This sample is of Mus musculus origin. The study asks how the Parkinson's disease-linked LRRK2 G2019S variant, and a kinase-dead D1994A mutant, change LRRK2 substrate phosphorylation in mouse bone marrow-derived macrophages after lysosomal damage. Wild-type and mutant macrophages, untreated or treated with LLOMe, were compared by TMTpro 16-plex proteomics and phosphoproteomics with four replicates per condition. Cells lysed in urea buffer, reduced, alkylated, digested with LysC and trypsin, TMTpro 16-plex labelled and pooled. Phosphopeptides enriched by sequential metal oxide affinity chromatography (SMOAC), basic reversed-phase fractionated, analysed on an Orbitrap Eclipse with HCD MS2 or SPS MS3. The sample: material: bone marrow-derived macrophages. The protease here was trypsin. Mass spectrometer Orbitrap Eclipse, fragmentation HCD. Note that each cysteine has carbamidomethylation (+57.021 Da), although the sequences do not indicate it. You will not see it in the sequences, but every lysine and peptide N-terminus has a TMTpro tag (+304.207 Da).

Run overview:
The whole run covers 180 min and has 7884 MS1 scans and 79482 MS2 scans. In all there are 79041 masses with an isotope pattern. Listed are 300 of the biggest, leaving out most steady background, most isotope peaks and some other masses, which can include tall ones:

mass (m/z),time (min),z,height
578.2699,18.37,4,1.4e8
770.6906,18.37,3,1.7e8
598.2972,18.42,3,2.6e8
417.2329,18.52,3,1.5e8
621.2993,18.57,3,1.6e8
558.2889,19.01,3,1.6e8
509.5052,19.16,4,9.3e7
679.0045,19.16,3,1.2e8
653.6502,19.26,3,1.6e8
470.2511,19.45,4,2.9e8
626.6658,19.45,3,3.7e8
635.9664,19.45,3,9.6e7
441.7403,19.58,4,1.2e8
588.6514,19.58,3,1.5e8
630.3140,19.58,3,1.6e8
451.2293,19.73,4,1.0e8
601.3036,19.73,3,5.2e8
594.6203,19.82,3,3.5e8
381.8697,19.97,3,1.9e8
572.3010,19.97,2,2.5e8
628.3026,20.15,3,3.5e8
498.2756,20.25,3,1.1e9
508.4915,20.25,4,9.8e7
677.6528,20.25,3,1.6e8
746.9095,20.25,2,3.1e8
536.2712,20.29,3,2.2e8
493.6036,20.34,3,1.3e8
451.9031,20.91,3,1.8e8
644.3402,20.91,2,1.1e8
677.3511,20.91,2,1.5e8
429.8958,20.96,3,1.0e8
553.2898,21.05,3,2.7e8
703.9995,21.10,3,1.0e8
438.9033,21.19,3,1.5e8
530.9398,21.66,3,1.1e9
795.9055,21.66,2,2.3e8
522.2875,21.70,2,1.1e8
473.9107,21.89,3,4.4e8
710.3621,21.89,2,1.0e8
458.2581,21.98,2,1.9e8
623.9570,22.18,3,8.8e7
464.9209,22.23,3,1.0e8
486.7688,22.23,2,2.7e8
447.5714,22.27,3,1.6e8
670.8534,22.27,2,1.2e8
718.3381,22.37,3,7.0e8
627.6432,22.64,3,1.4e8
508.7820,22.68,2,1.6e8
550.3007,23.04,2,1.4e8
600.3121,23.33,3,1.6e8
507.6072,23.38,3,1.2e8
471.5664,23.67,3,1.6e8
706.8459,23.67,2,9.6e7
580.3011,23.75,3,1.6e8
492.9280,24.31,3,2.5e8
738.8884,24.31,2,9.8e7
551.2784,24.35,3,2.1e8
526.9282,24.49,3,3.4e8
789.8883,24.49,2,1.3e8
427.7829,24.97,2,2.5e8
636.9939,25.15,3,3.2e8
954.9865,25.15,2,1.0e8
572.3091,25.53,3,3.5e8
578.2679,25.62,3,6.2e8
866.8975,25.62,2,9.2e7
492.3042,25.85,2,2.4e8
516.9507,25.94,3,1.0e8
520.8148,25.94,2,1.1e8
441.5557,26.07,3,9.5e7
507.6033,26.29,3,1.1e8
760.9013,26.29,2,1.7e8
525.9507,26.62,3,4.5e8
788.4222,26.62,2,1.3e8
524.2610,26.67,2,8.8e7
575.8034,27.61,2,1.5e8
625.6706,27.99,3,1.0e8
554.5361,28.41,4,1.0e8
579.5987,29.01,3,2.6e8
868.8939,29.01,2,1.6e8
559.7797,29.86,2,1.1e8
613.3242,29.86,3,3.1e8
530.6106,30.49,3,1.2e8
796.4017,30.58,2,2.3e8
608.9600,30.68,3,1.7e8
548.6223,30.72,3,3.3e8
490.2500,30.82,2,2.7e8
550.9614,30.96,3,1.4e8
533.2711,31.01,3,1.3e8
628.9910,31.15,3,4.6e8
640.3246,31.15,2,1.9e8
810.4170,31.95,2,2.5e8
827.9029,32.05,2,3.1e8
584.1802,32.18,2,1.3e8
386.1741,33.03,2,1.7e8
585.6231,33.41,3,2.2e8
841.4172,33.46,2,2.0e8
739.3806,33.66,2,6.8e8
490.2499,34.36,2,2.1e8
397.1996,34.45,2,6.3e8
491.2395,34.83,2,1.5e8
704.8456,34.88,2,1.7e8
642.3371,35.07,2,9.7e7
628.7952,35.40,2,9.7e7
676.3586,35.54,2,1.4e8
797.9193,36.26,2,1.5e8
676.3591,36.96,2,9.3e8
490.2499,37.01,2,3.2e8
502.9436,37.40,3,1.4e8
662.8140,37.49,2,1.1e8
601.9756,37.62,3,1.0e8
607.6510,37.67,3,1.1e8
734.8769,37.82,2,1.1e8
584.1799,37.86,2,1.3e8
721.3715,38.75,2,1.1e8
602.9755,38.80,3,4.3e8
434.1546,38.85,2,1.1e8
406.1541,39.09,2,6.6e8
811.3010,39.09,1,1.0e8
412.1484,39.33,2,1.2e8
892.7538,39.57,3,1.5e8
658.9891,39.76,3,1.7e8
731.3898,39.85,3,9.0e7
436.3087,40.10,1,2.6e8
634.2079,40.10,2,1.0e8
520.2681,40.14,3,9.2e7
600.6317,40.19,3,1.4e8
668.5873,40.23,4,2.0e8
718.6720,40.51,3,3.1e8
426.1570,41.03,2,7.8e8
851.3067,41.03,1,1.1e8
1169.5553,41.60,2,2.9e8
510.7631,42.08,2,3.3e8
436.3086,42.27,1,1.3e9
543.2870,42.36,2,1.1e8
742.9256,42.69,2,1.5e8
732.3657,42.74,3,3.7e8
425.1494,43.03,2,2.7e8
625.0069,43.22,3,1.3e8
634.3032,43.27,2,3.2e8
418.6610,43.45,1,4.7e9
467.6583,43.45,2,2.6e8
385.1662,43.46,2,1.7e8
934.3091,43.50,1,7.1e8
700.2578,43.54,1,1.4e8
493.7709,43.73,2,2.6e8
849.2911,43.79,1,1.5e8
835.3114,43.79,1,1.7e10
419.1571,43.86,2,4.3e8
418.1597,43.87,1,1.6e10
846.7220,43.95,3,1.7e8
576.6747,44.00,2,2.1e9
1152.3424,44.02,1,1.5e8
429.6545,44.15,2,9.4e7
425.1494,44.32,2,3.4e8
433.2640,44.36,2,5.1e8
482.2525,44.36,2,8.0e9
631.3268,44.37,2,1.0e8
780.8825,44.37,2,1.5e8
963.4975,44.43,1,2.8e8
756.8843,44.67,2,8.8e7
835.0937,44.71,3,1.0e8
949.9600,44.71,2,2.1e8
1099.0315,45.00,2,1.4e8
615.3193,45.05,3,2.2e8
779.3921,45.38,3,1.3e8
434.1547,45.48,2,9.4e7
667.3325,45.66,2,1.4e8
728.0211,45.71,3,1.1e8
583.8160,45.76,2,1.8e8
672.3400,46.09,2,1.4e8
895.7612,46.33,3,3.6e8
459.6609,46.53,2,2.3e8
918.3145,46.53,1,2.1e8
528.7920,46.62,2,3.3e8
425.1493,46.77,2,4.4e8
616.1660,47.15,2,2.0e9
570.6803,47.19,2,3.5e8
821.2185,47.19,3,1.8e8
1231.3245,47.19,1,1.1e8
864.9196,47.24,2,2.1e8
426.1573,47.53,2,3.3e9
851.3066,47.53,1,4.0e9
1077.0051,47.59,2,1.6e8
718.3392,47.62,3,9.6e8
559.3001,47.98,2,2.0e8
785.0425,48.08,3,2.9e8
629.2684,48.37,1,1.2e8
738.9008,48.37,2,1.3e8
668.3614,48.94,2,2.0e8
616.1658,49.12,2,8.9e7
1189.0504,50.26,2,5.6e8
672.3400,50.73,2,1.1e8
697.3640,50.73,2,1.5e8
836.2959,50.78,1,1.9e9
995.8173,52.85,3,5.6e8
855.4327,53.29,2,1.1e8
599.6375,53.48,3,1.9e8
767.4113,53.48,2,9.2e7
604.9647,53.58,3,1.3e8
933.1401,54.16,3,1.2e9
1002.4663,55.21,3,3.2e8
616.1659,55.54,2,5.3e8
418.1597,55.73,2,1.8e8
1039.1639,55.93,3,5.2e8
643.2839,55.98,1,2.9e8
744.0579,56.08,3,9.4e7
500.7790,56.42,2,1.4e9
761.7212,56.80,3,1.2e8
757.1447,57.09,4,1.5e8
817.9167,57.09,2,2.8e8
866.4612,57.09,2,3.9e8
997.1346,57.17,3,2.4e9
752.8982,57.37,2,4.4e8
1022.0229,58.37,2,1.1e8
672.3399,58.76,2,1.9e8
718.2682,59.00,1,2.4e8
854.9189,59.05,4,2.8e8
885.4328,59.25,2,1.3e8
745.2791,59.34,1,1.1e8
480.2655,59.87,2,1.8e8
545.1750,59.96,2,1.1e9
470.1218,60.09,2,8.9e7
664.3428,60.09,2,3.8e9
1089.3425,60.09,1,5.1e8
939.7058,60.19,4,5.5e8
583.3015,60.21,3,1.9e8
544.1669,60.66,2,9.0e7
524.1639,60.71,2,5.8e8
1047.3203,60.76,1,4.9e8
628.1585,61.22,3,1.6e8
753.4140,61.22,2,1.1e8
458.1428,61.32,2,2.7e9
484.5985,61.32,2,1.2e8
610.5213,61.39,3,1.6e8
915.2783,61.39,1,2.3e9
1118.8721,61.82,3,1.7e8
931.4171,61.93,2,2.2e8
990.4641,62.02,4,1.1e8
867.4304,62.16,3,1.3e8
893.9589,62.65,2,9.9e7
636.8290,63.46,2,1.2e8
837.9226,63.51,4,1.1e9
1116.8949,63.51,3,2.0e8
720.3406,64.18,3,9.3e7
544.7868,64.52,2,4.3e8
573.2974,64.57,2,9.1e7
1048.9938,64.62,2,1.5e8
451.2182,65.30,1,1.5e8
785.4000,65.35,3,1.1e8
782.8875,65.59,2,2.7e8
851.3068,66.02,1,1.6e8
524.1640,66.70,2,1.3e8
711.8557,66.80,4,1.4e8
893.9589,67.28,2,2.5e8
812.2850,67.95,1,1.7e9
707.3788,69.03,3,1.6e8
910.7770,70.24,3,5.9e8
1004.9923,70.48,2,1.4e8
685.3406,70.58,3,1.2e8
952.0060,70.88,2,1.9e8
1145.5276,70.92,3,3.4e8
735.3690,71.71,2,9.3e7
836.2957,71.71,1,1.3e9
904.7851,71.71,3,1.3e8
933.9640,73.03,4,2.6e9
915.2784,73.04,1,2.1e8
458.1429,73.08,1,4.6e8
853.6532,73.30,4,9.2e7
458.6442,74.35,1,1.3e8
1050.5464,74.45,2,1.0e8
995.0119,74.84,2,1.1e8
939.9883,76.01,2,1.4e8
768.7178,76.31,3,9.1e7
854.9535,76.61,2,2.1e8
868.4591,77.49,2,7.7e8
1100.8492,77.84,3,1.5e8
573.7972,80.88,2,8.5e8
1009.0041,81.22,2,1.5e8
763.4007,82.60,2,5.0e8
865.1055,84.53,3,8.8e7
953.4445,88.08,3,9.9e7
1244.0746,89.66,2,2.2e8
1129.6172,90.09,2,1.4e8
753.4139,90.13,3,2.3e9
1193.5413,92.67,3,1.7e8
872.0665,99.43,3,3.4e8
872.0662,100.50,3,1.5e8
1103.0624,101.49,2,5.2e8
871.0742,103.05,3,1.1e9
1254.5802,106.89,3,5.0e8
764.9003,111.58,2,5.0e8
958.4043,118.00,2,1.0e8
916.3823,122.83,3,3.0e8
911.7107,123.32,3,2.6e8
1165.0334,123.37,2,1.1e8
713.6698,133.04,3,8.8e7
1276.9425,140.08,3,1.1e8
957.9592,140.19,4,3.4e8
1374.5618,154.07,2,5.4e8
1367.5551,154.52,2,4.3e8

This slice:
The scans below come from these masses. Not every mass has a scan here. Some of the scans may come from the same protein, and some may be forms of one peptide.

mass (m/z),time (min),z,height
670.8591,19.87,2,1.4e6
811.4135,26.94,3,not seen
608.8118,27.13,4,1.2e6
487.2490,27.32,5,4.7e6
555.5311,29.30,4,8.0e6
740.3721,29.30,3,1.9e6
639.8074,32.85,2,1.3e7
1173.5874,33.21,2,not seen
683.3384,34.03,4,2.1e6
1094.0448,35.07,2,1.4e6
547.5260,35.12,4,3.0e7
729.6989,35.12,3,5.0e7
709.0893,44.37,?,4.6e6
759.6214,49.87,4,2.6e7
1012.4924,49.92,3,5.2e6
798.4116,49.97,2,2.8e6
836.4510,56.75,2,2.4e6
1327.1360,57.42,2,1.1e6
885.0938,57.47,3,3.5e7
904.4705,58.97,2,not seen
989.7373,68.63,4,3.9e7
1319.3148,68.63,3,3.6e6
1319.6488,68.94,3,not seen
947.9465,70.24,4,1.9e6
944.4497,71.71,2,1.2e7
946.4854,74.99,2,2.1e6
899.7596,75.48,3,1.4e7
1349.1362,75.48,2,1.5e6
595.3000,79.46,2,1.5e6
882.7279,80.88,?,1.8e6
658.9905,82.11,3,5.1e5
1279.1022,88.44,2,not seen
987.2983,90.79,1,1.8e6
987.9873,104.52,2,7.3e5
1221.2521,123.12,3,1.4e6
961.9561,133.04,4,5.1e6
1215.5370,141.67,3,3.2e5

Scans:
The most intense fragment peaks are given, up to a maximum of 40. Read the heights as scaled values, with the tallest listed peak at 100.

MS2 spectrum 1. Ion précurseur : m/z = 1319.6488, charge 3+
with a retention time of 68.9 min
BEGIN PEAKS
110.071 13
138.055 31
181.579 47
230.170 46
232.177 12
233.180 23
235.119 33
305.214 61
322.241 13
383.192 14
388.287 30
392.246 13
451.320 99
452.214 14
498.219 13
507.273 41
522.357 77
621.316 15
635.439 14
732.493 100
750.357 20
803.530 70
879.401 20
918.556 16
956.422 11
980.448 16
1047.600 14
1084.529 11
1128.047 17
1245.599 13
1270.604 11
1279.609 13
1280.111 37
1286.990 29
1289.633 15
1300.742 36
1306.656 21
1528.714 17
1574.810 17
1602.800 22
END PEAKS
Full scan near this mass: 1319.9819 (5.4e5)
Peak assignments: 732.493 is y4, 451.320 is y1, 522.357 is y2, 803.530 is y5, 305.214 is cleaved tag, 507.273 is b2, 1280.111 is b22-H3PO4++ iso1, 1300.742 is y10, 235.119 is PH internal, 1602.800 is b12, 1306.656 is b9, 750.357 is b4, 879.401 is b5, 1128.047 is b19++, 1574.810 is a12, 980.448 is b6, 918.556 is y6, 621.316 is b3, 1289.633 is b9-NH3, 1047.600 is y7, 635.439 is y3, 383.192 is PGVE internal, 110.071 is H immonium, 1279.609 is b22-H3PO4++, 392.246 is b1, 498.219 is PGVED internal, 1084.529 is b18++
What it could be: {"SDNEETLGRPAQPPNAGESPHS[Phospho]PGVEDAPIAK via the M+1 peak": "strong, 95%", "SDNEETLGRPAQPPNAGES[Phospho]PHSPGVEDAPIAK via the M+1 peak": "very weak, 5%"}
Localization is not certain.
Protein: LIM domain and actin-binding protein 1 (Lima1, Q9ERG0)

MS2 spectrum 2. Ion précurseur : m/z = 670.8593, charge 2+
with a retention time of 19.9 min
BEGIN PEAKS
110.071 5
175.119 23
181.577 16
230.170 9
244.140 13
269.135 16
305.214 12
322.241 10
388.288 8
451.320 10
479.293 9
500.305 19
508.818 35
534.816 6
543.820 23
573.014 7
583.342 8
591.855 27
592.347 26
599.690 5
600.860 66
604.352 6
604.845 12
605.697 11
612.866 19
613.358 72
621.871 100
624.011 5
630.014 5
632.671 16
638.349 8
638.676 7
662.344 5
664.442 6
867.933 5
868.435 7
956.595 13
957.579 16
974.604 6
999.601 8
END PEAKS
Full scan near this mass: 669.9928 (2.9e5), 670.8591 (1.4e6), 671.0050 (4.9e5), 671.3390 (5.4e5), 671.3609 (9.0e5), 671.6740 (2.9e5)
Peak assignments: 621.871 is prec-H3PO4++, 175.119 is y1, 500.305 is b6++, 244.140 is y2-H3PO4, 305.214 is cleaved tag, 999.601 is b6, 534.816 is b7-H3PO4++, 662.344 is prec-NH3++
What it could be: {"VREGPRS[Phospho]R": "weak, 40%"}
Protein: Apoptotic chromatin condensation inducer in the nucleus (Acin1, Q9JIX8), if the peptide is right

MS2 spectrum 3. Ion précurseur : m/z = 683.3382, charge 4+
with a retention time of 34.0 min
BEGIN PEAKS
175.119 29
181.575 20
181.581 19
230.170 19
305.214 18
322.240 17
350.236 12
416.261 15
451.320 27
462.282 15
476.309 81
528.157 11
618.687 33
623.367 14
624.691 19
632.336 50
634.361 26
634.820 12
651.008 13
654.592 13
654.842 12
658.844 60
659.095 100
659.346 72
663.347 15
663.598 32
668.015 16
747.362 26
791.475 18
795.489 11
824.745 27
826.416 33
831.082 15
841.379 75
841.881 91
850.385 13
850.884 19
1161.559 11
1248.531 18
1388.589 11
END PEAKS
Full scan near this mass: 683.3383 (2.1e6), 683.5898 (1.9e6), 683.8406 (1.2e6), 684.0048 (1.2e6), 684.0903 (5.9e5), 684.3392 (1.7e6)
Peak assignments: 659.095 is prec-H3PO4++++ iso1, 841.881 is y15-H3PO4++ iso1, 476.309 is b3++, 841.379 is y15-H3PO4++, 659.346 is prec-H3PO4++++ iso2, 658.844 is prec-H3PO4++++, 632.336 is y5, 175.119 is y1, 747.362 is y6, 305.214 is cleaved tag, 1248.531 is y11, 416.261 is y3, 1388.589 is y13-H3PO4
What it could be: {"KVDHRAS[Phospho]GAEEDDSELQR": "strong, 90%"}
Protein: Nuclear cap-binding protein subunit 3 (Ncbp3, Q8BZR9)

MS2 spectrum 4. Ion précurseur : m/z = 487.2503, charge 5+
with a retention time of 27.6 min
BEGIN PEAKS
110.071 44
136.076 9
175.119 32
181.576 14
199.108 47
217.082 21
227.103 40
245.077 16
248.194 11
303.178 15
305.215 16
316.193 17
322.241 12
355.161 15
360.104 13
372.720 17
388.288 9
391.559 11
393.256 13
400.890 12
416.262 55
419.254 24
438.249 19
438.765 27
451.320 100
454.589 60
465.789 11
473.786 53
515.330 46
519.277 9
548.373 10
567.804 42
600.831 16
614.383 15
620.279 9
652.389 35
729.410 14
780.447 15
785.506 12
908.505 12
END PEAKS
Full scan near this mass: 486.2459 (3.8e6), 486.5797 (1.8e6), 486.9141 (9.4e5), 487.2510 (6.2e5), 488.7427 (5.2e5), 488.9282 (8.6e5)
Peak assignments: 416.262 is y3, 515.330 is y4, 110.071 is H immonium, 567.804 is y9++, 652.389 is y5, 175.119 is y1, 419.254 is b5-H3PO4++, 600.831 is b8-H3PO4++, 305.215 is cleaved tag, 780.447 is y6, 355.161 is PEQ internal, 303.178 is y2, 908.505 is y7, 620.279 is PEQQH internal, 519.277 is y8++
What it could be: {"GRHLS[Phospho]HPEPEQQHVIQR": "very strong, 99%"}
Protein: Apoptotic chromatin condensation inducer in the nucleus (Acin1, Q9JIX8)

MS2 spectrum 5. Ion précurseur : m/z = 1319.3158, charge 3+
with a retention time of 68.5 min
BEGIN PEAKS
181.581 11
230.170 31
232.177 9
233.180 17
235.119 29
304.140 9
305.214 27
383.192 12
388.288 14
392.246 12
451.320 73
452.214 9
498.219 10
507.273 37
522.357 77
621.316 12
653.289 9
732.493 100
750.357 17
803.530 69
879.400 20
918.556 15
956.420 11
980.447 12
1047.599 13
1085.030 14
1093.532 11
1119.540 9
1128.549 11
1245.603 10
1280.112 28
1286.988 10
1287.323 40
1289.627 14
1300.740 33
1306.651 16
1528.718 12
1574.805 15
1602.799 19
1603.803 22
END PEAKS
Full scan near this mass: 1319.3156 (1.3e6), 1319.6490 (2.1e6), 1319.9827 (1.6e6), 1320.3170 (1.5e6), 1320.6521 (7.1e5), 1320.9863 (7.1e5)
Peak assignments: 732.493 is y4, 522.357 is y2, 451.320 is y1, 803.530 is y5, 507.273 is b2, 1300.740 is y10, 235.119 is PH internal, 305.214 is cleaved tag, 1603.803 is y28++, 879.400 is b5, 1602.799 is b12, 750.357 is b4, 1306.651 is b9, 918.556 is y6, 1574.805 is a12, 1289.627 is b9-NH3, 1047.599 is y7, 621.316 is b3, 980.447 is b6, 392.246 is b1, 383.192 is PGVE internal, 1093.532 is b7, 498.219 is PGVED internal, 1119.540 is b19-NH3++
What it could be: {"SDNEETLGRPAQPPNAGESPHS[Phospho]PGVEDAPIAK": "moderate, 65%", "SDNEETLGRPAQPPNAGES[Phospho]PHSPGVEDAPIAK": "very weak, 35%"}
Localization is not certain.
Protein: LIM domain and actin-binding protein 1 (Lima1, Q9ERG0)

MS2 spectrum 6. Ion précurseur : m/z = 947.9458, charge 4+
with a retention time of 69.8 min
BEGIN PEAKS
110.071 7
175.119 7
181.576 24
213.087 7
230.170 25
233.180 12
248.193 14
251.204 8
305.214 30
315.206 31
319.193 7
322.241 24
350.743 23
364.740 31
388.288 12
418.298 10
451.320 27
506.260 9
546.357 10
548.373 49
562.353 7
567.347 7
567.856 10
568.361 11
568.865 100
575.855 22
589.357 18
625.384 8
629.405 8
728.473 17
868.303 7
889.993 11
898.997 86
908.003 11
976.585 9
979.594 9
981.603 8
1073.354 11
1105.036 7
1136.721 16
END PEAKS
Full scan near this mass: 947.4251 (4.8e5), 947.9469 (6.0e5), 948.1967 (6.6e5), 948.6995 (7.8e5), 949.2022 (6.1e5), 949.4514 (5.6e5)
Peak assignments: none made
What it could be: no confident match

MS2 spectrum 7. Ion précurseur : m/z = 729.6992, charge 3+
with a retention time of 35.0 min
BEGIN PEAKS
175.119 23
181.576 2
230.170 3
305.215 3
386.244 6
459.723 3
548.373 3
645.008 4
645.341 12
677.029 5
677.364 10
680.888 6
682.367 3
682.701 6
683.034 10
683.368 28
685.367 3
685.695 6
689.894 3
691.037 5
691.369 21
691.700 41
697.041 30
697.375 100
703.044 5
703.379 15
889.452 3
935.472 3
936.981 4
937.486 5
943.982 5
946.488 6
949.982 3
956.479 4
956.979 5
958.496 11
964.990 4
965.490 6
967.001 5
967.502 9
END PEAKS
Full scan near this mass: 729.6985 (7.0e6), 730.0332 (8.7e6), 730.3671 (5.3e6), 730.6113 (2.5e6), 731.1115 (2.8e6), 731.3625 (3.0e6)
Peak assignments: 697.041 is prec-H3PO4+++, 175.119 is y1, 386.244 is b4-H3PO4++, 305.215 is cleaved tag, 459.723 is y7++
What it could be: {"RLQS[Phospho]IGTENTEENRR": "weak, 55%"}
Protein: Fructose-bisphosphate aldolase A (Aldoa, P05064), if the peptide is right

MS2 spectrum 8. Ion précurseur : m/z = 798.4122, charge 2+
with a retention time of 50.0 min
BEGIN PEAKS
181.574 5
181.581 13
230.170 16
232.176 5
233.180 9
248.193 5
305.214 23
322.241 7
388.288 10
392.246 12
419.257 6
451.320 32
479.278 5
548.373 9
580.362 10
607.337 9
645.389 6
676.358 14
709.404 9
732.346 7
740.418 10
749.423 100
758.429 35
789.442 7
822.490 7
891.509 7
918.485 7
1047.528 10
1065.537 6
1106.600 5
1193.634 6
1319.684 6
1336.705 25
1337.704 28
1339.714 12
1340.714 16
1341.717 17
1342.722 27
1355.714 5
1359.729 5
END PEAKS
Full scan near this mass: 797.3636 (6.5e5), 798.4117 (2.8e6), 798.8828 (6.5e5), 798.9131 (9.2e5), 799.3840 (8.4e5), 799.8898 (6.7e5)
Peak assignments: 749.423 is prec-H3PO4++, 451.320 is y1, 305.214 is cleaved tag, 676.358 is b4-H3PO4, 392.246 is b1, 1047.528 is b7-H3PO4, 580.362 is y2, 709.404 is y3, 607.337 is b3, 891.509 is y5-H3PO4, 918.485 is b6-H3PO4, 822.490 is y4, 789.442 is b5-H3PO4, 1106.600 is y7-H3PO4, 479.278 is b2
What it could be: {"SSQS[Phospho]LEEK": "very strong, 99%"}
Protein: Apoptotic chromatin condensation inducer in the nucleus (Acin1, Q9JIX8)

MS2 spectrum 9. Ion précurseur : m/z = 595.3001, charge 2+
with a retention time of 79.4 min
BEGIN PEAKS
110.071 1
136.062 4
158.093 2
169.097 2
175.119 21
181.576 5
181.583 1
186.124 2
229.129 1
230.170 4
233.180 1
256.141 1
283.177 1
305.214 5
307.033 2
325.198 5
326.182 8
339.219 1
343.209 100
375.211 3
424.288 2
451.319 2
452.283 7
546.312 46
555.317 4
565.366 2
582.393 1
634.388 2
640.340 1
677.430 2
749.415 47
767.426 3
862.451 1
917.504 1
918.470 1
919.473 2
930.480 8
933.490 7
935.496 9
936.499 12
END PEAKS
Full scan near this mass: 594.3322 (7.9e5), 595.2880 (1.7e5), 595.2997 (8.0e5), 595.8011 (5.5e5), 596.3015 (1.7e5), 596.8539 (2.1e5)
Peak assignments: 343.209 is y3, 749.415 is b4-H3PO4, 546.312 is prec-H3PO4++, 175.119 is y1, 326.182 is y3-NH3, 452.283 is b1, 305.214 is cleaved tag, 325.198 is y3-H2O, 169.097 is PA internal, 424.288 is a1, 565.366 is b2, 158.093 is y1-NH3, 634.388 is b3-H3PO4, 917.504 is b6-H3PO4, 640.340 is y6-H3PO4, 229.129 is y2-NH3
What it could be: {"FLS[Phospho]DPAR": "very strong, 99%"}
Protein: tRNA N(3)-cytidine methyltransferase METTL2 (Mettl2, Q8BMK1)

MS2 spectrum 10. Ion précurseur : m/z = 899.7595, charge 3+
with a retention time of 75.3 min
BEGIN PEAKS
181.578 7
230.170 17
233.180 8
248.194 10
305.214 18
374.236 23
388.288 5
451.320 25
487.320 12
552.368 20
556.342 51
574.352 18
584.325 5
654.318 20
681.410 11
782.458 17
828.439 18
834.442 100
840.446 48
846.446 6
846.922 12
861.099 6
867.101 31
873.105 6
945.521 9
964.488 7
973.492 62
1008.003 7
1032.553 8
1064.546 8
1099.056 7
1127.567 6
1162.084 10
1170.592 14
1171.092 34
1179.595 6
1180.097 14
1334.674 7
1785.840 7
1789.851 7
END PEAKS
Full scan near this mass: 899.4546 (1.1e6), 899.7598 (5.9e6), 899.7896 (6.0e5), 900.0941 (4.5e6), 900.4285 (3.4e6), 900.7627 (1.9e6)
Peak assignments: 973.492 is y15++, 867.101 is prec-H3PO4+++, 451.320 is y1, 654.318 is b3-H3PO4, 552.368 is y2, 305.214 is cleaved tag, 782.458 is y4, 487.320 is b2-H3PO4, 846.922 is y12++, 681.410 is y3, 945.521 is y5, 1032.553 is y6, 1064.546 is y17-H3PO4++, 964.488 is y15-H2O++, 1008.003 is y16-H3PO4++, 1334.674 is y9
What it could be: {"S[Phospho]LS[Phospho]PGVSRDSNTSYTETK": "strong, 85%", "S[Phospho]LSPGVS[Phospho]RDSNTSYTETK": "very weak, 10%"}
Localization is not certain.
Protein: Apoptotic chromatin condensation inducer in the nucleus (Acin1, Q9JIX8)

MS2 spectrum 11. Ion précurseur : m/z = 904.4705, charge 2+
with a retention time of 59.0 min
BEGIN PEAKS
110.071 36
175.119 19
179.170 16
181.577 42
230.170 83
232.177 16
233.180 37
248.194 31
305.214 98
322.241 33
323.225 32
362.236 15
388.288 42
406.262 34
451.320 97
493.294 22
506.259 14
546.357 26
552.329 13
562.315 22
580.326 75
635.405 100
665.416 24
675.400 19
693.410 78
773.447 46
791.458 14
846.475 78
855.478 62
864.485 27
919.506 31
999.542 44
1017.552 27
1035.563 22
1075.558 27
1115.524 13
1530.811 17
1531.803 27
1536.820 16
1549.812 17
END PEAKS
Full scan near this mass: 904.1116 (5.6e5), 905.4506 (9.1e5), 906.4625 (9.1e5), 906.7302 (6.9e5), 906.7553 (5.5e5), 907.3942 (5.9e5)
Peak assignments: 635.405 is y3, 305.214 is cleaved tag, 451.320 is y1, 693.410 is b4, 580.326 is b3, 855.478 is prec-H3PO4++, 406.262 is b1, 919.506 is b6, 1075.558 is b8-H3PO4, 1017.552 is y7-H3PO4, 665.416 is a4, 493.294 is b2, 562.315 is b3-H2O, 675.400 is b4-H2O, 791.458 is y5-H3PO4, 552.329 is a3, 1115.524 is y7
What it could be: {"TSSLPESS[Phospho]PSK": "strong, 85%", "TSSLPES[Phospho]SPSK": "very weak, 15%"}
Localization is not certain.
Protein: LIM domain and actin-binding protein 1 (Lima1, Q9ERG0)

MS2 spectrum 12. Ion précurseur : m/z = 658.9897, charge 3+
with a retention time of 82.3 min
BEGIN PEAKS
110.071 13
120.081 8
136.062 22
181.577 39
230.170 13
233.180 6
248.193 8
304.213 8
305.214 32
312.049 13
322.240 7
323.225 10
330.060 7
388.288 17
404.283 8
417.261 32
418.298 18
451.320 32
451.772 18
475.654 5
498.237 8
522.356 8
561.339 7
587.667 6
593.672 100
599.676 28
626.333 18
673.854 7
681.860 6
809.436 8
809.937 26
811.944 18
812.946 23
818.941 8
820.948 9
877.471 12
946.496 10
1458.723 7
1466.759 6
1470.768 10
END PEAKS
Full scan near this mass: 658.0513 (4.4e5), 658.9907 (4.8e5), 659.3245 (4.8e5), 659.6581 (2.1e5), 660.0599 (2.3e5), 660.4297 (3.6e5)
Peak assignments: 451.320 is y1, 417.261 is y4++, 305.214 is cleaved tag, 626.333 is prec-H3PO4+++, 451.772 is y5-H3PO4++, 418.298 is b1, 877.471 is b5-H3PO4, 120.081 is F immonium, 304.213 is y2++
What it could be: {"LQS[Phospho]FDS[Phospho]PERK": "moderate, 75%"}
Protein: RNA binding motif protein 6 (Rbm6, S4R1W5), if the peptide is right

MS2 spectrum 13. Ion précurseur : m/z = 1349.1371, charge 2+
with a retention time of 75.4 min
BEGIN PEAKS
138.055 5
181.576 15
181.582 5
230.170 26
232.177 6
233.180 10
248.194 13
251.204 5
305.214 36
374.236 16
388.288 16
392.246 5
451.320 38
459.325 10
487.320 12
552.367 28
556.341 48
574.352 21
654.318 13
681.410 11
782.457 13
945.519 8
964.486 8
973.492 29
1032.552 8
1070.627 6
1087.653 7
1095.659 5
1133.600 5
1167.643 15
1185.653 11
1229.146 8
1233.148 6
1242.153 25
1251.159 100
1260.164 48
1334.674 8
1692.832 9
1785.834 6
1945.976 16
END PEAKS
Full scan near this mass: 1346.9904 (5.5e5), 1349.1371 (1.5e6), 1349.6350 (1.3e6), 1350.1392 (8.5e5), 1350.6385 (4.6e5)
The same neutral mass as scan 10, in a different charge state and at about the same time. The peaks in common include that scan's y1, y2, y3, y4, y5, y6, y9 and y15++.
Peak assignments: 451.320 is y1, 305.214 is cleaved tag, 973.492 is y15++, 552.367 is y2, 1945.976 is y15, 654.318 is b3-H3PO4, 782.457 is y4, 487.320 is b2-H3PO4, 681.410 is y3, 1692.832 is y12, 1334.674 is y9, 964.486 is y15-H2O++, 945.519 is y5, 1032.552 is y6, 1133.600 is y7
What it could be: {"S[Phospho]LS[Phospho]PGVSRDSNTSYTETK": "strong, 95%"}
Protein: Apoptotic chromatin condensation inducer in the nucleus (Acin1, Q9JIX8)

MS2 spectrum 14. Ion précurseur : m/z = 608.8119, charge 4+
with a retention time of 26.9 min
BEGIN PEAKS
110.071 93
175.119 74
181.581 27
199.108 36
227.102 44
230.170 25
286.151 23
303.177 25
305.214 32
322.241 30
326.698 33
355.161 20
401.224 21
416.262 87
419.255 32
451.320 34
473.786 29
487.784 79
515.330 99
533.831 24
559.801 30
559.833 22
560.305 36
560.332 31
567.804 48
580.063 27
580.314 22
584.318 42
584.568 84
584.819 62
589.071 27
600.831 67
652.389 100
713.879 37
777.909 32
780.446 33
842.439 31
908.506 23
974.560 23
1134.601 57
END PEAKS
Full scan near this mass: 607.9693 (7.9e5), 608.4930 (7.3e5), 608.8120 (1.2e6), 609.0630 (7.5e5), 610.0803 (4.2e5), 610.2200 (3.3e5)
Same neutral mass as scan 4, in a different charge state. The peaks in common include that scan's y1, y2, y3, y4, y5, y6, y7 and y9++.
Peak assignments: 652.389 is y5, 515.330 is y4, 110.071 is H immonium, 416.262 is y3, 584.568 is prec-H3PO4++++ iso1, 487.784 is b6-H3PO4++, 175.119 is y1, 600.831 is b8-H3PO4++, 584.819 is prec-H3PO4++++ iso2, 1134.601 is y9, 567.804 is y9++, 227.102 is PE internal, 584.318 is prec-H3PO4++++, 713.879 is b10-H3PO4++, 199.108 is PE-CO internal, 326.698 is y5++, 780.446 is y6, 419.255 is b5-H3PO4++, 777.909 is b11-H3PO4++, 305.214 is cleaved tag, 303.177 is y2, 908.506 is y7, 974.560 is b6-H3PO4, 286.151 is y2-NH3, 355.161 is PEQ internal
What it could be: {"GRHLS[Phospho]HPEPEQQHVIQR": "very strong, 99%"}
Protein: Apoptotic chromatin condensation inducer in the nucleus (Acin1, Q9JIX8)

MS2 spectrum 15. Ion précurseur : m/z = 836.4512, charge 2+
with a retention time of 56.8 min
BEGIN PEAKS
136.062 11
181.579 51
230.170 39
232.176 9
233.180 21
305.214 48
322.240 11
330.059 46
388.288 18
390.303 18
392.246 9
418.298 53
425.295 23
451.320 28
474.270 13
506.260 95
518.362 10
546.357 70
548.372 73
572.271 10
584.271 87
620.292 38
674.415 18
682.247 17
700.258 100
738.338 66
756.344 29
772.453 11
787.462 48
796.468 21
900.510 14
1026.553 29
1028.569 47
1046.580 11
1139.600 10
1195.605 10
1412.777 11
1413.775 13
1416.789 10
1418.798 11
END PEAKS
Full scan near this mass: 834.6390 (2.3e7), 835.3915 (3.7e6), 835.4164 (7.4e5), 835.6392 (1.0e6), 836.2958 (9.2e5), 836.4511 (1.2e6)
Peak assignments: 548.372 is y2, 546.357 is b2, 418.298 is b1, 305.214 is cleaved tag, 787.462 is prec-H3PO4++, 1028.569 is y7-H3PO4, 1026.553 is b7-H3PO4, 451.320 is y1, 390.303 is a1, 674.415 is y4-H3PO4, 900.510 is b5, 772.453 is b4, 518.362 is a2
What it could be: {"LQPEQGS[Phospho]PK": "very strong, 99%"}
Protein: Apoptotic chromatin condensation inducer in the nucleus (Acin1, Q9JIX8)

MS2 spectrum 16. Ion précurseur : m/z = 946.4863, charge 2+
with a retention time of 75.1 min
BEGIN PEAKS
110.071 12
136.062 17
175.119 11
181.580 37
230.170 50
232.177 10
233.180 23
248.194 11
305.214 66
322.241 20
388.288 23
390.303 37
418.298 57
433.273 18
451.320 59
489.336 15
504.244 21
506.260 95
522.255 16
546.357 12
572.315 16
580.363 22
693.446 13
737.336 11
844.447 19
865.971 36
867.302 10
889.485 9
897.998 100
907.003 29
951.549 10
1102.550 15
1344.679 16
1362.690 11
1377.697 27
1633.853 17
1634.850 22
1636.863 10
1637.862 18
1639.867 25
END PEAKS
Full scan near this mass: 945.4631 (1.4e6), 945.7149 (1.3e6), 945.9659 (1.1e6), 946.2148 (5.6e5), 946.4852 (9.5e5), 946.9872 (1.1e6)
Peak assignments: 305.214 is cleaved tag, 451.320 is y1, 418.298 is b1, 390.303 is a1, 580.363 is y2, 844.447 is b6-H3PO4, 489.336 is b2, 693.446 is y3
What it could be: {"IAS[Phospho]NGDEQLEK": "very strong, 99%"}
Protein: Rab GTPase-activating protein 1-like (Rabgap1l, A6H6A9)

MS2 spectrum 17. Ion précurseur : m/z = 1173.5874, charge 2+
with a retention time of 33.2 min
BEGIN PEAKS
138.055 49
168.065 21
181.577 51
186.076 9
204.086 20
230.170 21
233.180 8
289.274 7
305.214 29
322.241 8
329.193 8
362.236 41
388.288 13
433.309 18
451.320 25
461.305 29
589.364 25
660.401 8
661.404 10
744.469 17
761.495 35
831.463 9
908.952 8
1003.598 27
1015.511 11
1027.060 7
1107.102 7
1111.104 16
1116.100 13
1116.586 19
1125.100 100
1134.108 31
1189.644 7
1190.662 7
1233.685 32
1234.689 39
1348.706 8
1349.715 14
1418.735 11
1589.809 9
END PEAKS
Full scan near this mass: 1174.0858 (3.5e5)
Peak assignments: 362.236 is b1, 1234.689 is y9 iso1, 761.495 is y4, 1233.685 is y9, 305.214 is cleaved tag, 461.305 is b2, 1003.598 is y7, 451.320 is y1, 589.364 is b3, 433.309 is a2, 744.469 is y4-NH3, 1015.511 is b8-H3PO4, 831.463 is b6, 1348.706 is y10, 660.401 is b4
What it could be: {"GVQAGNS[Phospho]DTEGGQPGRK": "very strong, 99%"}
Protein: Apoptotic chromatin condensation inducer in the nucleus (Acin1, Q9JIX8)

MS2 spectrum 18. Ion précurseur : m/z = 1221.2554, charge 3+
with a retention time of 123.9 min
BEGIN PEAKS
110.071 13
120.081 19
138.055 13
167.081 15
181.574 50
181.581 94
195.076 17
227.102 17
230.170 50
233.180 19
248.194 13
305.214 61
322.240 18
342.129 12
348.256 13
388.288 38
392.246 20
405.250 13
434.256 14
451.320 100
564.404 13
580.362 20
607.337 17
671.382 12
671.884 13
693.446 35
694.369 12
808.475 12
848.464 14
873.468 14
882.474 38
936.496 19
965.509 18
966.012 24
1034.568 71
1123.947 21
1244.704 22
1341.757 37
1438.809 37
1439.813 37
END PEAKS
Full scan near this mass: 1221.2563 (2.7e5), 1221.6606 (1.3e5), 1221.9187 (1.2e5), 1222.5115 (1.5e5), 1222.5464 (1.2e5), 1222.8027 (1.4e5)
Compared with scan 8, this peptide measures about 2065.93 Da heavier. Shared peaks include scan 8's b1, b3, y1 and y2.
Peak assignments: 451.320 is y1, 1034.568 is y6, 305.214 is cleaved tag, 1439.813 is y10 iso1, 1341.757 is y9, 1438.809 is y10, 693.446 is y3, 1244.704 is y8, 392.246 is b1, 580.362 is y2, 936.496 is b6, 607.337 is b3, 671.884 is y9++ iso1, 405.250 is PPPL internal, 671.382 is y9++, 342.129 is PED internal, 808.475 is y4, 694.369 is b4
What it could be: {"SSQSLEEKS[Phospho]QS[Phospho]PS[Phospho]PPPLPEDLEK": "strong, 90%"}
Protein: Apoptotic chromatin condensation inducer in the nucleus (Acin1, Q9JIX8)

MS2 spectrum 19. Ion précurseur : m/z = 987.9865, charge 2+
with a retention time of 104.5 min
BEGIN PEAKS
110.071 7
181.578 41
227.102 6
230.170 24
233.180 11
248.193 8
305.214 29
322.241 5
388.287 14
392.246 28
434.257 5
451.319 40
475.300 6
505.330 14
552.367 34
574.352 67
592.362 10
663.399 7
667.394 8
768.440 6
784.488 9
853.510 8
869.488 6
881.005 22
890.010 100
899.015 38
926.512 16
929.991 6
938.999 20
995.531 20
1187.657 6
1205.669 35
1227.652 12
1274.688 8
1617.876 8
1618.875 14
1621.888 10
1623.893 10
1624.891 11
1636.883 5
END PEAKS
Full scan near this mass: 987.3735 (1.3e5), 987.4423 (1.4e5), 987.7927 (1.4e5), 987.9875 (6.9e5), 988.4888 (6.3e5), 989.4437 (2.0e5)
Peak assignments: 574.352 is b3-H3PO4, 451.319 is y1, 1205.669 is y9-H3PO4, 552.367 is y2, 305.214 is cleaved tag, 392.246 is b1, 995.531 is y7-H3PO4, 938.999 is prec-H3PO4++, 926.512 is y6, 505.330 is b2, 784.488 is b5-H3PO4, 667.394 is y3, 768.440 is y4, 869.488 is y5
What it could be: {"SLS[Phospho]PLS[Phospho]GTTDTK": "very strong, 99%"}
Protein: Apoptotic chromatin condensation inducer in the nucleus (Acin1, Q9JIX8)

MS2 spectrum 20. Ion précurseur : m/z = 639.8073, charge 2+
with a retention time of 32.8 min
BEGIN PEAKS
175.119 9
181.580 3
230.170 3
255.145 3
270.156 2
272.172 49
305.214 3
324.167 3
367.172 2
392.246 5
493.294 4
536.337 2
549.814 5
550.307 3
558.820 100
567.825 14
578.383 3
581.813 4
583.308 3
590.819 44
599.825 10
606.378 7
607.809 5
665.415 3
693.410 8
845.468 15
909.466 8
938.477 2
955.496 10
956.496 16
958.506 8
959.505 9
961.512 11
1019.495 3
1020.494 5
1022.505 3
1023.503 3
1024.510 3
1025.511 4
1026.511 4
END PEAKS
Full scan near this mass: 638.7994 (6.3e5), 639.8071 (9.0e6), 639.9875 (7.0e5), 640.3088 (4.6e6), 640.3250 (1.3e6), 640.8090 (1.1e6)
Peak assignments: 272.172 is y2, 590.819 is prec-H3PO4++, 175.119 is y1, 909.466 is b6-H3PO4, 693.410 is b4, 606.378 is b3, 607.809 is prec-CH4SO++, 392.246 is b1, 493.294 is b2, 255.145 is y2-NH3, 665.415 is a4, 578.383 is a3, 305.214 is cleaved tag
What it could be: {"STLSM[Oxidation]S[Phospho]PR": "very strong, 99%"}
Protein: Protein phosphatase 1 regulatory subunit 1A (Ppp1r1a, Q9ERT9)

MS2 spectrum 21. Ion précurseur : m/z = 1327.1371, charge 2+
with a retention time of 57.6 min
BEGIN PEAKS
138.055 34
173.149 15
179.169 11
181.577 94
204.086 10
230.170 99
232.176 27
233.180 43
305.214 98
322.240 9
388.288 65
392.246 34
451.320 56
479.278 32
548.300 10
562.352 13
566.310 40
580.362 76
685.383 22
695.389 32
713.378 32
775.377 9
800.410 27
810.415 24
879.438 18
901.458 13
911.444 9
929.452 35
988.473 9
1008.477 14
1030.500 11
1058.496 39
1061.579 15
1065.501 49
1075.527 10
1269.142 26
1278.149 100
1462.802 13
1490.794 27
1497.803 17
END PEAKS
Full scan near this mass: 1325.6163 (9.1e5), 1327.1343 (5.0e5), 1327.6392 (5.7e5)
Peak assignments: 1278.149 is prec-H3PO4++, 305.214 is cleaved tag, 580.362 is y2, 451.320 is y1, 1065.501 is y7-H3PO4, 566.310 is b3, 1058.496 is b7, 929.452 is b6, 392.246 is b1, 695.389 is y3, 713.378 is b4, 479.278 is b2, 1490.794 is b8, 800.410 is b5, 810.415 is y4, 685.383 is a4, 879.438 is y5-H3PO4, 1497.803 is y8-H3PO4, 1008.477 is y6-H3PO4, 1462.802 is a8, 901.458 is a6, 562.352 is y2-H2O, 1030.500 is a7, 548.300 is b3-H2O, 911.444 is b6-H2O, 988.473 is b13-H3PO4++
What it could be: {"SSSFSEEKGES[Phospho]DDEK": "very strong, 99%"}
Protein: Apoptotic chromatin condensation inducer in the nucleus (Acin1, Q9JIX8)

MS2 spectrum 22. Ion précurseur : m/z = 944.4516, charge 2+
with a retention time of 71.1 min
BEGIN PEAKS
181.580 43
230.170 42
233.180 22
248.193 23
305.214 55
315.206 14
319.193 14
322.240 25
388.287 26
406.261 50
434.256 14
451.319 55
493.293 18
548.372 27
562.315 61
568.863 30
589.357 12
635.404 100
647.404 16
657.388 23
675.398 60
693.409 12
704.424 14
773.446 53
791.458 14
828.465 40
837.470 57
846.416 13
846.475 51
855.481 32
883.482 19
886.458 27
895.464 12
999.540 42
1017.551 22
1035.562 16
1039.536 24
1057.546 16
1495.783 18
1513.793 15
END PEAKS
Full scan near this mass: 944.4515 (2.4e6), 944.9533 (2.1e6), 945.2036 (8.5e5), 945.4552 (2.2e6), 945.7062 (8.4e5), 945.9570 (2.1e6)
Against scan 11, this peptide measures about 79.96 Da heavier. The peaks in common include scan 11's b1, b2, y1 and y3.
Peak assignments: 635.404 is y3, 562.315 is b3-H3PO4, 675.398 is b4-H3PO4, 451.319 is y1, 305.214 is cleaved tag, 406.261 is b1, 1017.551 is y7-H3PO4, 493.293 is b2, 704.424 is y4-H3PO4, 791.458 is y5-H3PO4, 895.464 is prec-H3PO4++
What it could be: {"TSS[Phospho]LPESS[Phospho]PSK": "strong, 95%"}
Protein: LIM domain and actin-binding protein 1 (Lima1, Q9ERG0)

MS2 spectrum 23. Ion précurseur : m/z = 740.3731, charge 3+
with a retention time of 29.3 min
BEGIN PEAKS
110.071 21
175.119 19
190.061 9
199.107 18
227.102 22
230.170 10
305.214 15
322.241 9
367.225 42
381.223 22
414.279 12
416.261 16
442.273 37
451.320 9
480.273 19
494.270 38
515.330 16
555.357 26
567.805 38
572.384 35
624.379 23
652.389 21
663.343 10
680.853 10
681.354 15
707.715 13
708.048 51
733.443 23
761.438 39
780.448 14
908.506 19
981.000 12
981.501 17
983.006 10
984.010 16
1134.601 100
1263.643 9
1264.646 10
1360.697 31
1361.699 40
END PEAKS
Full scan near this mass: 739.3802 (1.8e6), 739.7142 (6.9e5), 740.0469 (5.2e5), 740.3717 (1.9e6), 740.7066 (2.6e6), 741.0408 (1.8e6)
Against scan 4, the neutral mass is about 213.12 Da lighter. The peaks in common include that scan's y1, y3, y4, y5, y6, y7 and y9++.
Peak assignments: 1134.601 is y9, 1361.699 is y11 iso1, 761.438 is b4-H3PO4, 567.805 is y9++, 494.270 is b6-H3PO4++, 442.273 is b1, 1360.697 is y11, 555.357 is b2, 624.379 is b3-H3PO4, 227.102 is PE internal, 381.223 is b4-H3PO4++, 652.389 is y5, 110.071 is H immonium, 175.119 is y1, 908.506 is y7, 199.107 is PE-CO internal, 515.330 is y4, 416.261 is y3, 305.214 is cleaved tag, 681.354 is y11++ iso1, 780.448 is y6, 707.715 is prec-H3PO4+++, 414.279 is a1, 1264.646 is y10 iso1, 680.853 is y11++, 1263.643 is y10
What it could be: {"HLS[Phospho]HPEPEQQHVIQR": "very strong, 99%"}
Protein: Apoptotic chromatin condensation inducer in the nucleus (Acin1, Q9JIX8)

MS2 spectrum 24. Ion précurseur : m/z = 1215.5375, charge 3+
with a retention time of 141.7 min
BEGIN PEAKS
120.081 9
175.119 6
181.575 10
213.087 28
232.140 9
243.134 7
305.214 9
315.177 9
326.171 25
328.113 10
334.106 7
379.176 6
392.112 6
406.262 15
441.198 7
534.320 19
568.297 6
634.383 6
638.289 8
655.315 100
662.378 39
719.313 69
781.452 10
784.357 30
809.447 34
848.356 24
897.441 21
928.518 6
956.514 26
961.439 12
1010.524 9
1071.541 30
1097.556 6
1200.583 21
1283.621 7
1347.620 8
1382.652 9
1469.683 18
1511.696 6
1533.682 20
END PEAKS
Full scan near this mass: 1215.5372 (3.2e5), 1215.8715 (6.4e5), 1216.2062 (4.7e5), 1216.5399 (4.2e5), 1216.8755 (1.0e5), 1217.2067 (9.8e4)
Peak assignments: 655.315 is y6-CH4SO, 719.313 is y6, 662.378 is b3, 809.447 is b4, 1071.541 is b6, 784.357 is y7-CH4SO, 213.087 is DP internal, 956.514 is b5, 326.171 is PDL internal, 848.356 is y7, 1200.583 is b7, 897.441 is y8-CH4SO, 1533.682 is b10, 534.320 is b2, 1469.683 is b10-CH4SO, 406.262 is b1, 961.439 is y8, 781.452 is a4, 181.575 is y3-NH3++, 328.113 is DPD internal, 232.140 is y2, 315.177 is y3-CH4SO, 120.081 is F immonium, 1010.524 is y9-CH4SO, 305.214 is cleaved tag, 1347.620 is b8, 1283.621 is b8-CH4SO, 334.106 is M[Oxidation]AD internal, 441.198 is DPDL internal, 243.134 is LE internal, 1097.556 is y10-CH4SO, 928.518 is a5, 634.383 is a3, 379.176 is y3, 392.112 is DEM[Oxidation] internal, 568.297 is PDLLE internal, 175.119 is y1
What it could be: {"TQQFFDEM[Oxidation]ADPDLLEES[Phospho]SSLLEPNEM[Oxidation]GR": "weak, 40%", "TQQFFDEM[Oxidation]ADPDLLEESS[Phospho]SLLEPNEM[Oxidation]GR": "very weak, 30%", "TQQFFDEM[Oxidation]ADPDLLEESSS[Phospho]LLEPNEM[Oxidation]GR": "very weak, 25%"}
Localization is not certain.
Protein: Isoform A1-I of V-type proton ATPase 116 kDa subunit a 1 (Atp6v0a1, Q9Z1G4-2) (or a close relative)

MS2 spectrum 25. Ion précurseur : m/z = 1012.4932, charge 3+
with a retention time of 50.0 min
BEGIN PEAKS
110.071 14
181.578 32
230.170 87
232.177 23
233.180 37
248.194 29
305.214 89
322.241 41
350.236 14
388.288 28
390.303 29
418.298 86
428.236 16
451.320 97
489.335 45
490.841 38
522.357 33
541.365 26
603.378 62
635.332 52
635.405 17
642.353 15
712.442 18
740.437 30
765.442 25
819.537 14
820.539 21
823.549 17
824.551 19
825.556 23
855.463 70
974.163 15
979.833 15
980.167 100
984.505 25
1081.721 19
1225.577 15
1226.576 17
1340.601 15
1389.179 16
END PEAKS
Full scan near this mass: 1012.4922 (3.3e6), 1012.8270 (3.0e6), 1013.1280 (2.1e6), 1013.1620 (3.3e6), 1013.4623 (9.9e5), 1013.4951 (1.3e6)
Peak assignments: 451.320 is y1, 305.214 is cleaved tag, 418.298 is b1, 855.463 is b5, 603.378 is b3, 489.335 is b2, 490.841 is y3++, 740.437 is b4, 390.303 is a1, 541.365 is y4++, 984.505 is b6, 1081.721 is y4, 712.442 is a4, 1226.576 is b9-H3PO4 iso1, 428.236 is b5++, 1225.577 is b9-H3PO4, 979.833 is prec-H3PO4+++, 1340.601 is b10-H3PO4, 110.071 is H immonium
What it could be: {"LANHDEGS[Phospho]DDEEEETPKK": "very strong, 99%"}
Protein: Coiled-coil and C2 domain-containing protein 1A (Cc2d1a, Q8K1A6)

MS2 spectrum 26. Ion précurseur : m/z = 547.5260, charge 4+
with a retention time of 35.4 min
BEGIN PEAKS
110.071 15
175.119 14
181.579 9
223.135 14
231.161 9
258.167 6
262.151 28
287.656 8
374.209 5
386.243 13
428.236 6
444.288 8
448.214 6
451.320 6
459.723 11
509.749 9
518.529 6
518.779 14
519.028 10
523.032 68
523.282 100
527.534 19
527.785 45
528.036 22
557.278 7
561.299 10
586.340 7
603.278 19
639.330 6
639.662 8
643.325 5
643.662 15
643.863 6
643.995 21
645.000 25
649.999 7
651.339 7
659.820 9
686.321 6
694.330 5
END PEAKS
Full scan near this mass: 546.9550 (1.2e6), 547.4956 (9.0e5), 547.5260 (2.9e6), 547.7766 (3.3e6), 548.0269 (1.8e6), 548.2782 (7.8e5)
Peak assignments: 523.282 is prec-H3PO4++++ iso1, 523.032 is prec-H3PO4++++, 603.278 is y10++, 223.135 is y3++, 175.119 is y1, 386.243 is b4-H3PO4++, 459.723 is y7++, 659.820 is y11++, 231.161 is b1++, 287.656 is y4++, 557.278 is y4-NH3, 586.340 is b8-H3PO4++, 686.321 is y5-NH3, 428.236 is y3-NH3, 694.330 is y12-H3PO4++
What it could be: {"RLQS[Phospho]IGTENTEENRR": "very strong, 99%"}
Protein: Fructose-bisphosphate aldolase A (Aldoa, P05064)

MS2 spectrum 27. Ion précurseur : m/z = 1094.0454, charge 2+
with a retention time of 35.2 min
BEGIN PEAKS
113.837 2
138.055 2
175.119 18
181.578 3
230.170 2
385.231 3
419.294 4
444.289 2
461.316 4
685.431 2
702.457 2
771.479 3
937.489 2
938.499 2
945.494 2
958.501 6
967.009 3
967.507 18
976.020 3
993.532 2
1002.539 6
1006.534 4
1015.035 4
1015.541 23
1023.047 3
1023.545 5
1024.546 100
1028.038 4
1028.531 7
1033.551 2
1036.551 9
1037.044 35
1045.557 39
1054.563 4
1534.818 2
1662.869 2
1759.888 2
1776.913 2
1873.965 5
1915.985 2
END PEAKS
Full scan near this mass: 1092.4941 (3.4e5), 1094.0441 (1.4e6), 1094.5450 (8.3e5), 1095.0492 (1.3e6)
Peak assignments: 175.119 is y1, 461.316 is b1, 771.479 is b4-H3PO4, 702.457 is b3, 685.431 is b3-NH3
What it could be: {"RLQS[Phospho]IGTENTEENRR": "weak, 50%", "RLQSIGTENT[Phospho]EENRR": "very weak, 20%", "RLQSIGT[Phospho]ENTEENRR": "very weak, 20%"}
Localization is not certain.
Protein: Fructose-bisphosphate aldolase A (Aldoa, P05064)

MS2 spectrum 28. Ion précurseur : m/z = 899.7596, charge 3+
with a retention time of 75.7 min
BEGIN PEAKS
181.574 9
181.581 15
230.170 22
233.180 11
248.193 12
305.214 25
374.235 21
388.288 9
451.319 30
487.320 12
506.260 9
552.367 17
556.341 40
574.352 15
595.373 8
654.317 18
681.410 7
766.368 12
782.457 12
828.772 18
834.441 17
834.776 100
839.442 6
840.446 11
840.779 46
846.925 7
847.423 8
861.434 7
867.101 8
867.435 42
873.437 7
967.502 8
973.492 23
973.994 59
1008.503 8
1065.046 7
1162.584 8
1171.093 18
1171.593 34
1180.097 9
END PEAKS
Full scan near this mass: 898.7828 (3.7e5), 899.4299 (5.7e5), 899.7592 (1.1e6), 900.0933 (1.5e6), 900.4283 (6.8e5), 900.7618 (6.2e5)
The same precursor as scan 10 and at about the same time. The peaks in common include that scan's y1, y2, y3, y4, y12++ and y15++.
Peak assignments: 451.319 is y1, 305.214 is cleaved tag, 973.492 is y15++, 654.317 is b3-H3PO4, 552.367 is y2, 487.320 is b2-H3PO4, 782.457 is y4, 847.423 is y12++ iso1, 867.101 is prec-H3PO4+++, 681.410 is y3, 846.925 is y12++
What it could be: {"S[Phospho]LS[Phospho]PGVSRDSNTSYTETK": "moderate, 70%", "S[Phospho]LSPGVSRDSNTS[Phospho]YTETK": "very weak, 5%"}
Localization is not certain.
Protein: Apoptotic chromatin condensation inducer in the nucleus (Acin1, Q9JIX8), if the peptide is right

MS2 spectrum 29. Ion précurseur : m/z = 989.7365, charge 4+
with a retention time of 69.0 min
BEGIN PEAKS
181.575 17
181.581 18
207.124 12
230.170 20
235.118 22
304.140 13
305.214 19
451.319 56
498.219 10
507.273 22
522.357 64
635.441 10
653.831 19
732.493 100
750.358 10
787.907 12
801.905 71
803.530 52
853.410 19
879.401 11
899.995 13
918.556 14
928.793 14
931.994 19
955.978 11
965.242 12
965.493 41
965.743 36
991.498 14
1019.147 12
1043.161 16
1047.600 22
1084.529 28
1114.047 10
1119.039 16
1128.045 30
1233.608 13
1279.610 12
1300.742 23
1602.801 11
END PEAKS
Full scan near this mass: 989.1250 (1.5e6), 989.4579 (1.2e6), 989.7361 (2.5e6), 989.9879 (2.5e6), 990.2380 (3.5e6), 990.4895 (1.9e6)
Peak assignments: 732.493 is y4, 801.905 is b12++, 522.357 is y2, 451.319 is y1, 803.530 is y5, 965.493 is prec-H3PO4++++ iso1, 965.743 is prec-H3PO4++++ iso2, 1128.045 is b19++, 1084.529 is b18++, 1300.742 is y10, 1047.600 is y7, 235.118 is PH internal, 507.273 is b2, 653.831 is b9++, 305.214 is cleaved tag, 1119.039 is b19-H2O++, 918.556 is y6, 991.498 is b16++, 1279.610 is b22-H3PO4++, 965.242 is prec-H3PO4++++, 207.124 is PH-CO internal, 879.401 is b5, 1602.801 is b12, 955.978 is b15++, 498.219 is PGVED internal, 635.441 is y3, 750.358 is b4
What it could be: {"SDNEETLGRPAQPPNAGESPHS[Phospho]PGVEDAPIAK": "weak, 60%", "SDNEETLGRPAQPPNAGES[Phospho]PHSPGVEDAPIAK": "weak, 40%"}
Localization is not certain.
Protein: LIM domain and actin-binding protein 1 (Lima1, Q9ERG0)

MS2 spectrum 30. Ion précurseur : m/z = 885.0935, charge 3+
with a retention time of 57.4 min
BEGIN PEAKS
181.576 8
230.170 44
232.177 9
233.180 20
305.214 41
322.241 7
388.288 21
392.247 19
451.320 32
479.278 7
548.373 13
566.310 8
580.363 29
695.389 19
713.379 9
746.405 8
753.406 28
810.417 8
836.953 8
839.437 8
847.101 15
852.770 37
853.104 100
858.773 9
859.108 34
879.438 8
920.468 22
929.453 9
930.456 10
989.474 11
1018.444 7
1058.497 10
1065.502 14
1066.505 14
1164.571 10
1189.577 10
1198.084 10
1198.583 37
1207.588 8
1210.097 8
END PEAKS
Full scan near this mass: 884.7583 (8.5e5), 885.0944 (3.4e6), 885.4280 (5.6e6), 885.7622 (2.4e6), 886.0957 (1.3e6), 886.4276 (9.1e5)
Same neutral mass as scan 21, in a different charge state and at about the same time. Shared peaks include that scan's b3, b4, b6, b7, y1, y2, y3 and y4.
Peak assignments: 305.214 is cleaved tag, 451.320 is y1, 580.363 is y2, 695.389 is y3, 392.247 is b1, 1066.505 is y7-H3PO4 iso1, 1065.502 is y7-H3PO4, 1058.497 is b7, 930.456 is b6 iso1, 929.453 is b6, 713.379 is b4, 879.438 is y5-H3PO4, 566.310 is b3, 810.417 is y4, 479.278 is b2
What it could be: {"SSSFSEEKGES[Phospho]DDEK": "very strong, 99%"}
Protein: Apoptotic chromatin condensation inducer in the nucleus (Acin1, Q9JIX8)

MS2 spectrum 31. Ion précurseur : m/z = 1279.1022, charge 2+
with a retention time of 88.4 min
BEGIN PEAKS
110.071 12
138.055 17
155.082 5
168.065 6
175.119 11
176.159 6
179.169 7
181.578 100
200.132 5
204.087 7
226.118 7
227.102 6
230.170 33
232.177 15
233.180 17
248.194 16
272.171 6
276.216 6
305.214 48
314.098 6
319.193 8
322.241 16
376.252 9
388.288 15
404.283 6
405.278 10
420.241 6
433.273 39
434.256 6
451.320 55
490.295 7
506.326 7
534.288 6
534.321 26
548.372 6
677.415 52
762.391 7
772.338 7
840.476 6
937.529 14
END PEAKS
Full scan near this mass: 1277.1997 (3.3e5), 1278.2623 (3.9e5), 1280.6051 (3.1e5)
Peak assignments: 451.320 is y1, 677.415 is y3, 305.214 is cleaved tag, 433.273 is b1, 534.321 is b2, 937.529 is y5, 405.278 is a1, 506.326 is a2, 840.476 is y4
What it could be: {"QTPQS[Phospho]SDESFEPYPEK": "weak, 45%", "QTPQSS[Phospho]DESFEPYPEK": "very weak, 35%", "QTPQSSDES[Phospho]FEPYPEK": "very weak, 5%"}
Localization is not certain.
Protein: Zinc finger protein 276 (Znf276, Q8CE64)

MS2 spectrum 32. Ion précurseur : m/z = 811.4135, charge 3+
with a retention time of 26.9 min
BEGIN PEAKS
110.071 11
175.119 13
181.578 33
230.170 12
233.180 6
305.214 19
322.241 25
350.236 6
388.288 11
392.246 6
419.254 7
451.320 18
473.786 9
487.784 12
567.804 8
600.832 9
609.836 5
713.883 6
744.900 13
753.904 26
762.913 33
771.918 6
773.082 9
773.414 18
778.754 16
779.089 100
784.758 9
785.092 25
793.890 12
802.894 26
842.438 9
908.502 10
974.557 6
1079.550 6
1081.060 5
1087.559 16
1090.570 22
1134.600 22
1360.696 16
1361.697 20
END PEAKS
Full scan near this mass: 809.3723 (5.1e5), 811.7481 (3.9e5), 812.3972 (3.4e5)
The same neutral mass as scan 14, at another charge and at about the same time. Shared peaks include scan 14's y1, y7, y9 and y9++.
Peak assignments: 1134.600 is y9, 1361.697 is y11 iso1, 305.214 is cleaved tag, 778.754 is prec-H3PO4+++, 1360.696 is y11, 175.119 is y1, 487.784 is b6-H3PO4++, 110.071 is H immonium, 908.502 is y7, 600.832 is b8-H3PO4++, 567.804 is y9++, 419.254 is b5-H3PO4++, 974.557 is b6-H3PO4, 713.883 is b10-H3PO4++
What it could be: {"GRHLS[Phospho]HPEPEQQHVIQR": "strong, 90%"}
Protein: Apoptotic chromatin condensation inducer in the nucleus (Acin1, Q9JIX8)

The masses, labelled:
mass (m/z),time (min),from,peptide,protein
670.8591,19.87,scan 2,VREGPRS[Phospho]R (only a guess),"Acin1, if the peptide is right"
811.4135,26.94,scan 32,GRHLS[Phospho]HPEPEQQHVIQR,Acin1
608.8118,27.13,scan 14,GRHLS[Phospho]HPEPEQQHVIQR,Acin1
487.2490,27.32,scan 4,GRHLS[Phospho]HPEPEQQHVIQR,Acin1
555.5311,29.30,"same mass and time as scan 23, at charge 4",HLS[Phospho]HPEPEQQHVIQR,Acin1
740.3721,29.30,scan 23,HLS[Phospho]HPEPEQQHVIQR,Acin1
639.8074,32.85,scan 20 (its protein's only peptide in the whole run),STLSM[Oxidation]S[Phospho]PR,Ppp1r1a (rests on one peptide)
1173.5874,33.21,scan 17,GVQAGNS[Phospho]DTEGGQPGRK,Acin1
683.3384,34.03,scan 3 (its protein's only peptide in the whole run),KVDHRAS[Phospho]GAEEDDSELQR,Ncbp3 (rests on one peptide)
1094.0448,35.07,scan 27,RLQS[Phospho]IGTENTEENRR (site uncertain),Aldoa
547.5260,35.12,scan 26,RLQS[Phospho]IGTENTEENRR,Aldoa
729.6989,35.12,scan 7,RLQS[Phospho]IGTENTEENRR (uncertain),"Aldoa, if the peptide is right"
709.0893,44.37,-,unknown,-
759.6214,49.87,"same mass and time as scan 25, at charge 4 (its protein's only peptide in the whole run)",LANHDEGS[Phospho]DDEEEETPKK,Cc2d1a (rests on one peptide)
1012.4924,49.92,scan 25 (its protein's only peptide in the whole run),LANHDEGS[Phospho]DDEEEETPKK,Cc2d1a (rests on one peptide)
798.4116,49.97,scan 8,SSQS[Phospho]LEEK,Acin1
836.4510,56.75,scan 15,LQPEQGS[Phospho]PK,Acin1
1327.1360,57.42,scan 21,SSSFSEEKGES[Phospho]DDEK,Acin1
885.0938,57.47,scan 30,SSSFSEEKGES[Phospho]DDEK,Acin1
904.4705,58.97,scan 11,TSSLPESS[Phospho]PSK (site uncertain),Lima1
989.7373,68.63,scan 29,SDNEETLGRPAQPPNAGESPHS[Phospho]PGVEDAPIAK (site uncertain),Lima1
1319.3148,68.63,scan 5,SDNEETLGRPAQPPNAGESPHS[Phospho]PGVEDAPIAK (site uncertain),Lima1
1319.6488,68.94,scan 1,SDNEETLGRPAQPPNAGESPHS[Phospho]PGVEDAPIAK via the M+1 peak (site uncertain),Lima1
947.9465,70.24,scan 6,unknown,-
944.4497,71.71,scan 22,TSS[Phospho]LPESS[Phospho]PSK,Lima1
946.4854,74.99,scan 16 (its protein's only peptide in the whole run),IAS[Phospho]NGDEQLEK,Rabgap1l (rests on one peptide)
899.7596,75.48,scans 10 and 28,S[Phospho]LS[Phospho]PGVSRDSNTSYTETK (site uncertain),Acin1
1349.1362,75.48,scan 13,S[Phospho]LS[Phospho]PGVSRDSNTSYTETK,Acin1
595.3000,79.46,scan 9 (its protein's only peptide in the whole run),FLS[Phospho]DPAR,Mettl2 (rests on one peptide)
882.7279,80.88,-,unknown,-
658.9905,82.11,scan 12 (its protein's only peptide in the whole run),LQS[Phospho]FDS[Phospho]PERK (uncertain),"Rbm6, if the peptide is right (rests on one peptide)"
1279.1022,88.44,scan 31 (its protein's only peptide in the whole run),QTPQS[Phospho]SDESFEPYPEK (site uncertain),Znf276 (rests on one peptide)
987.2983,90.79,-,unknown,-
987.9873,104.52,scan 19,SLS[Phospho]PLS[Phospho]GTTDTK,Acin1
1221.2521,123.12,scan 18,SSQSLEEKS[Phospho]QS[Phospho]PS[Phospho]PPPLPEDLEK,Acin1
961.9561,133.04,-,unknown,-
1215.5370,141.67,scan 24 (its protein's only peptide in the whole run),TQQFFDEM[Oxidation]ADPDLLEES[Phospho]SSLLEPNEM[Oxidation]GR (site uncertain),Atp6v0a1 (or a close relative) (rests on one peptide)

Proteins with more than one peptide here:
- Scans 1, 5, 11, 22 and 29: 2 peptides of LIM domain and actin-binding protein 1 (Lima1, Q9ERG0). These scans cover residues 365-375 and 467-498 of its 753 residues.
- Scans 4, 8, 10, 13, 14, 15, 17, 18, 19, 21, 23, 30 and 32: 9 peptides of Apoptotic chromatin condensation inducer in the nucleus (Acin1, Q9JIX8). These scans cover residues 206-220, 379-401, 477-488, 655-672, 706-731 and 832-848 of its 1338 residues. Scans 2 and 28 may belong here too.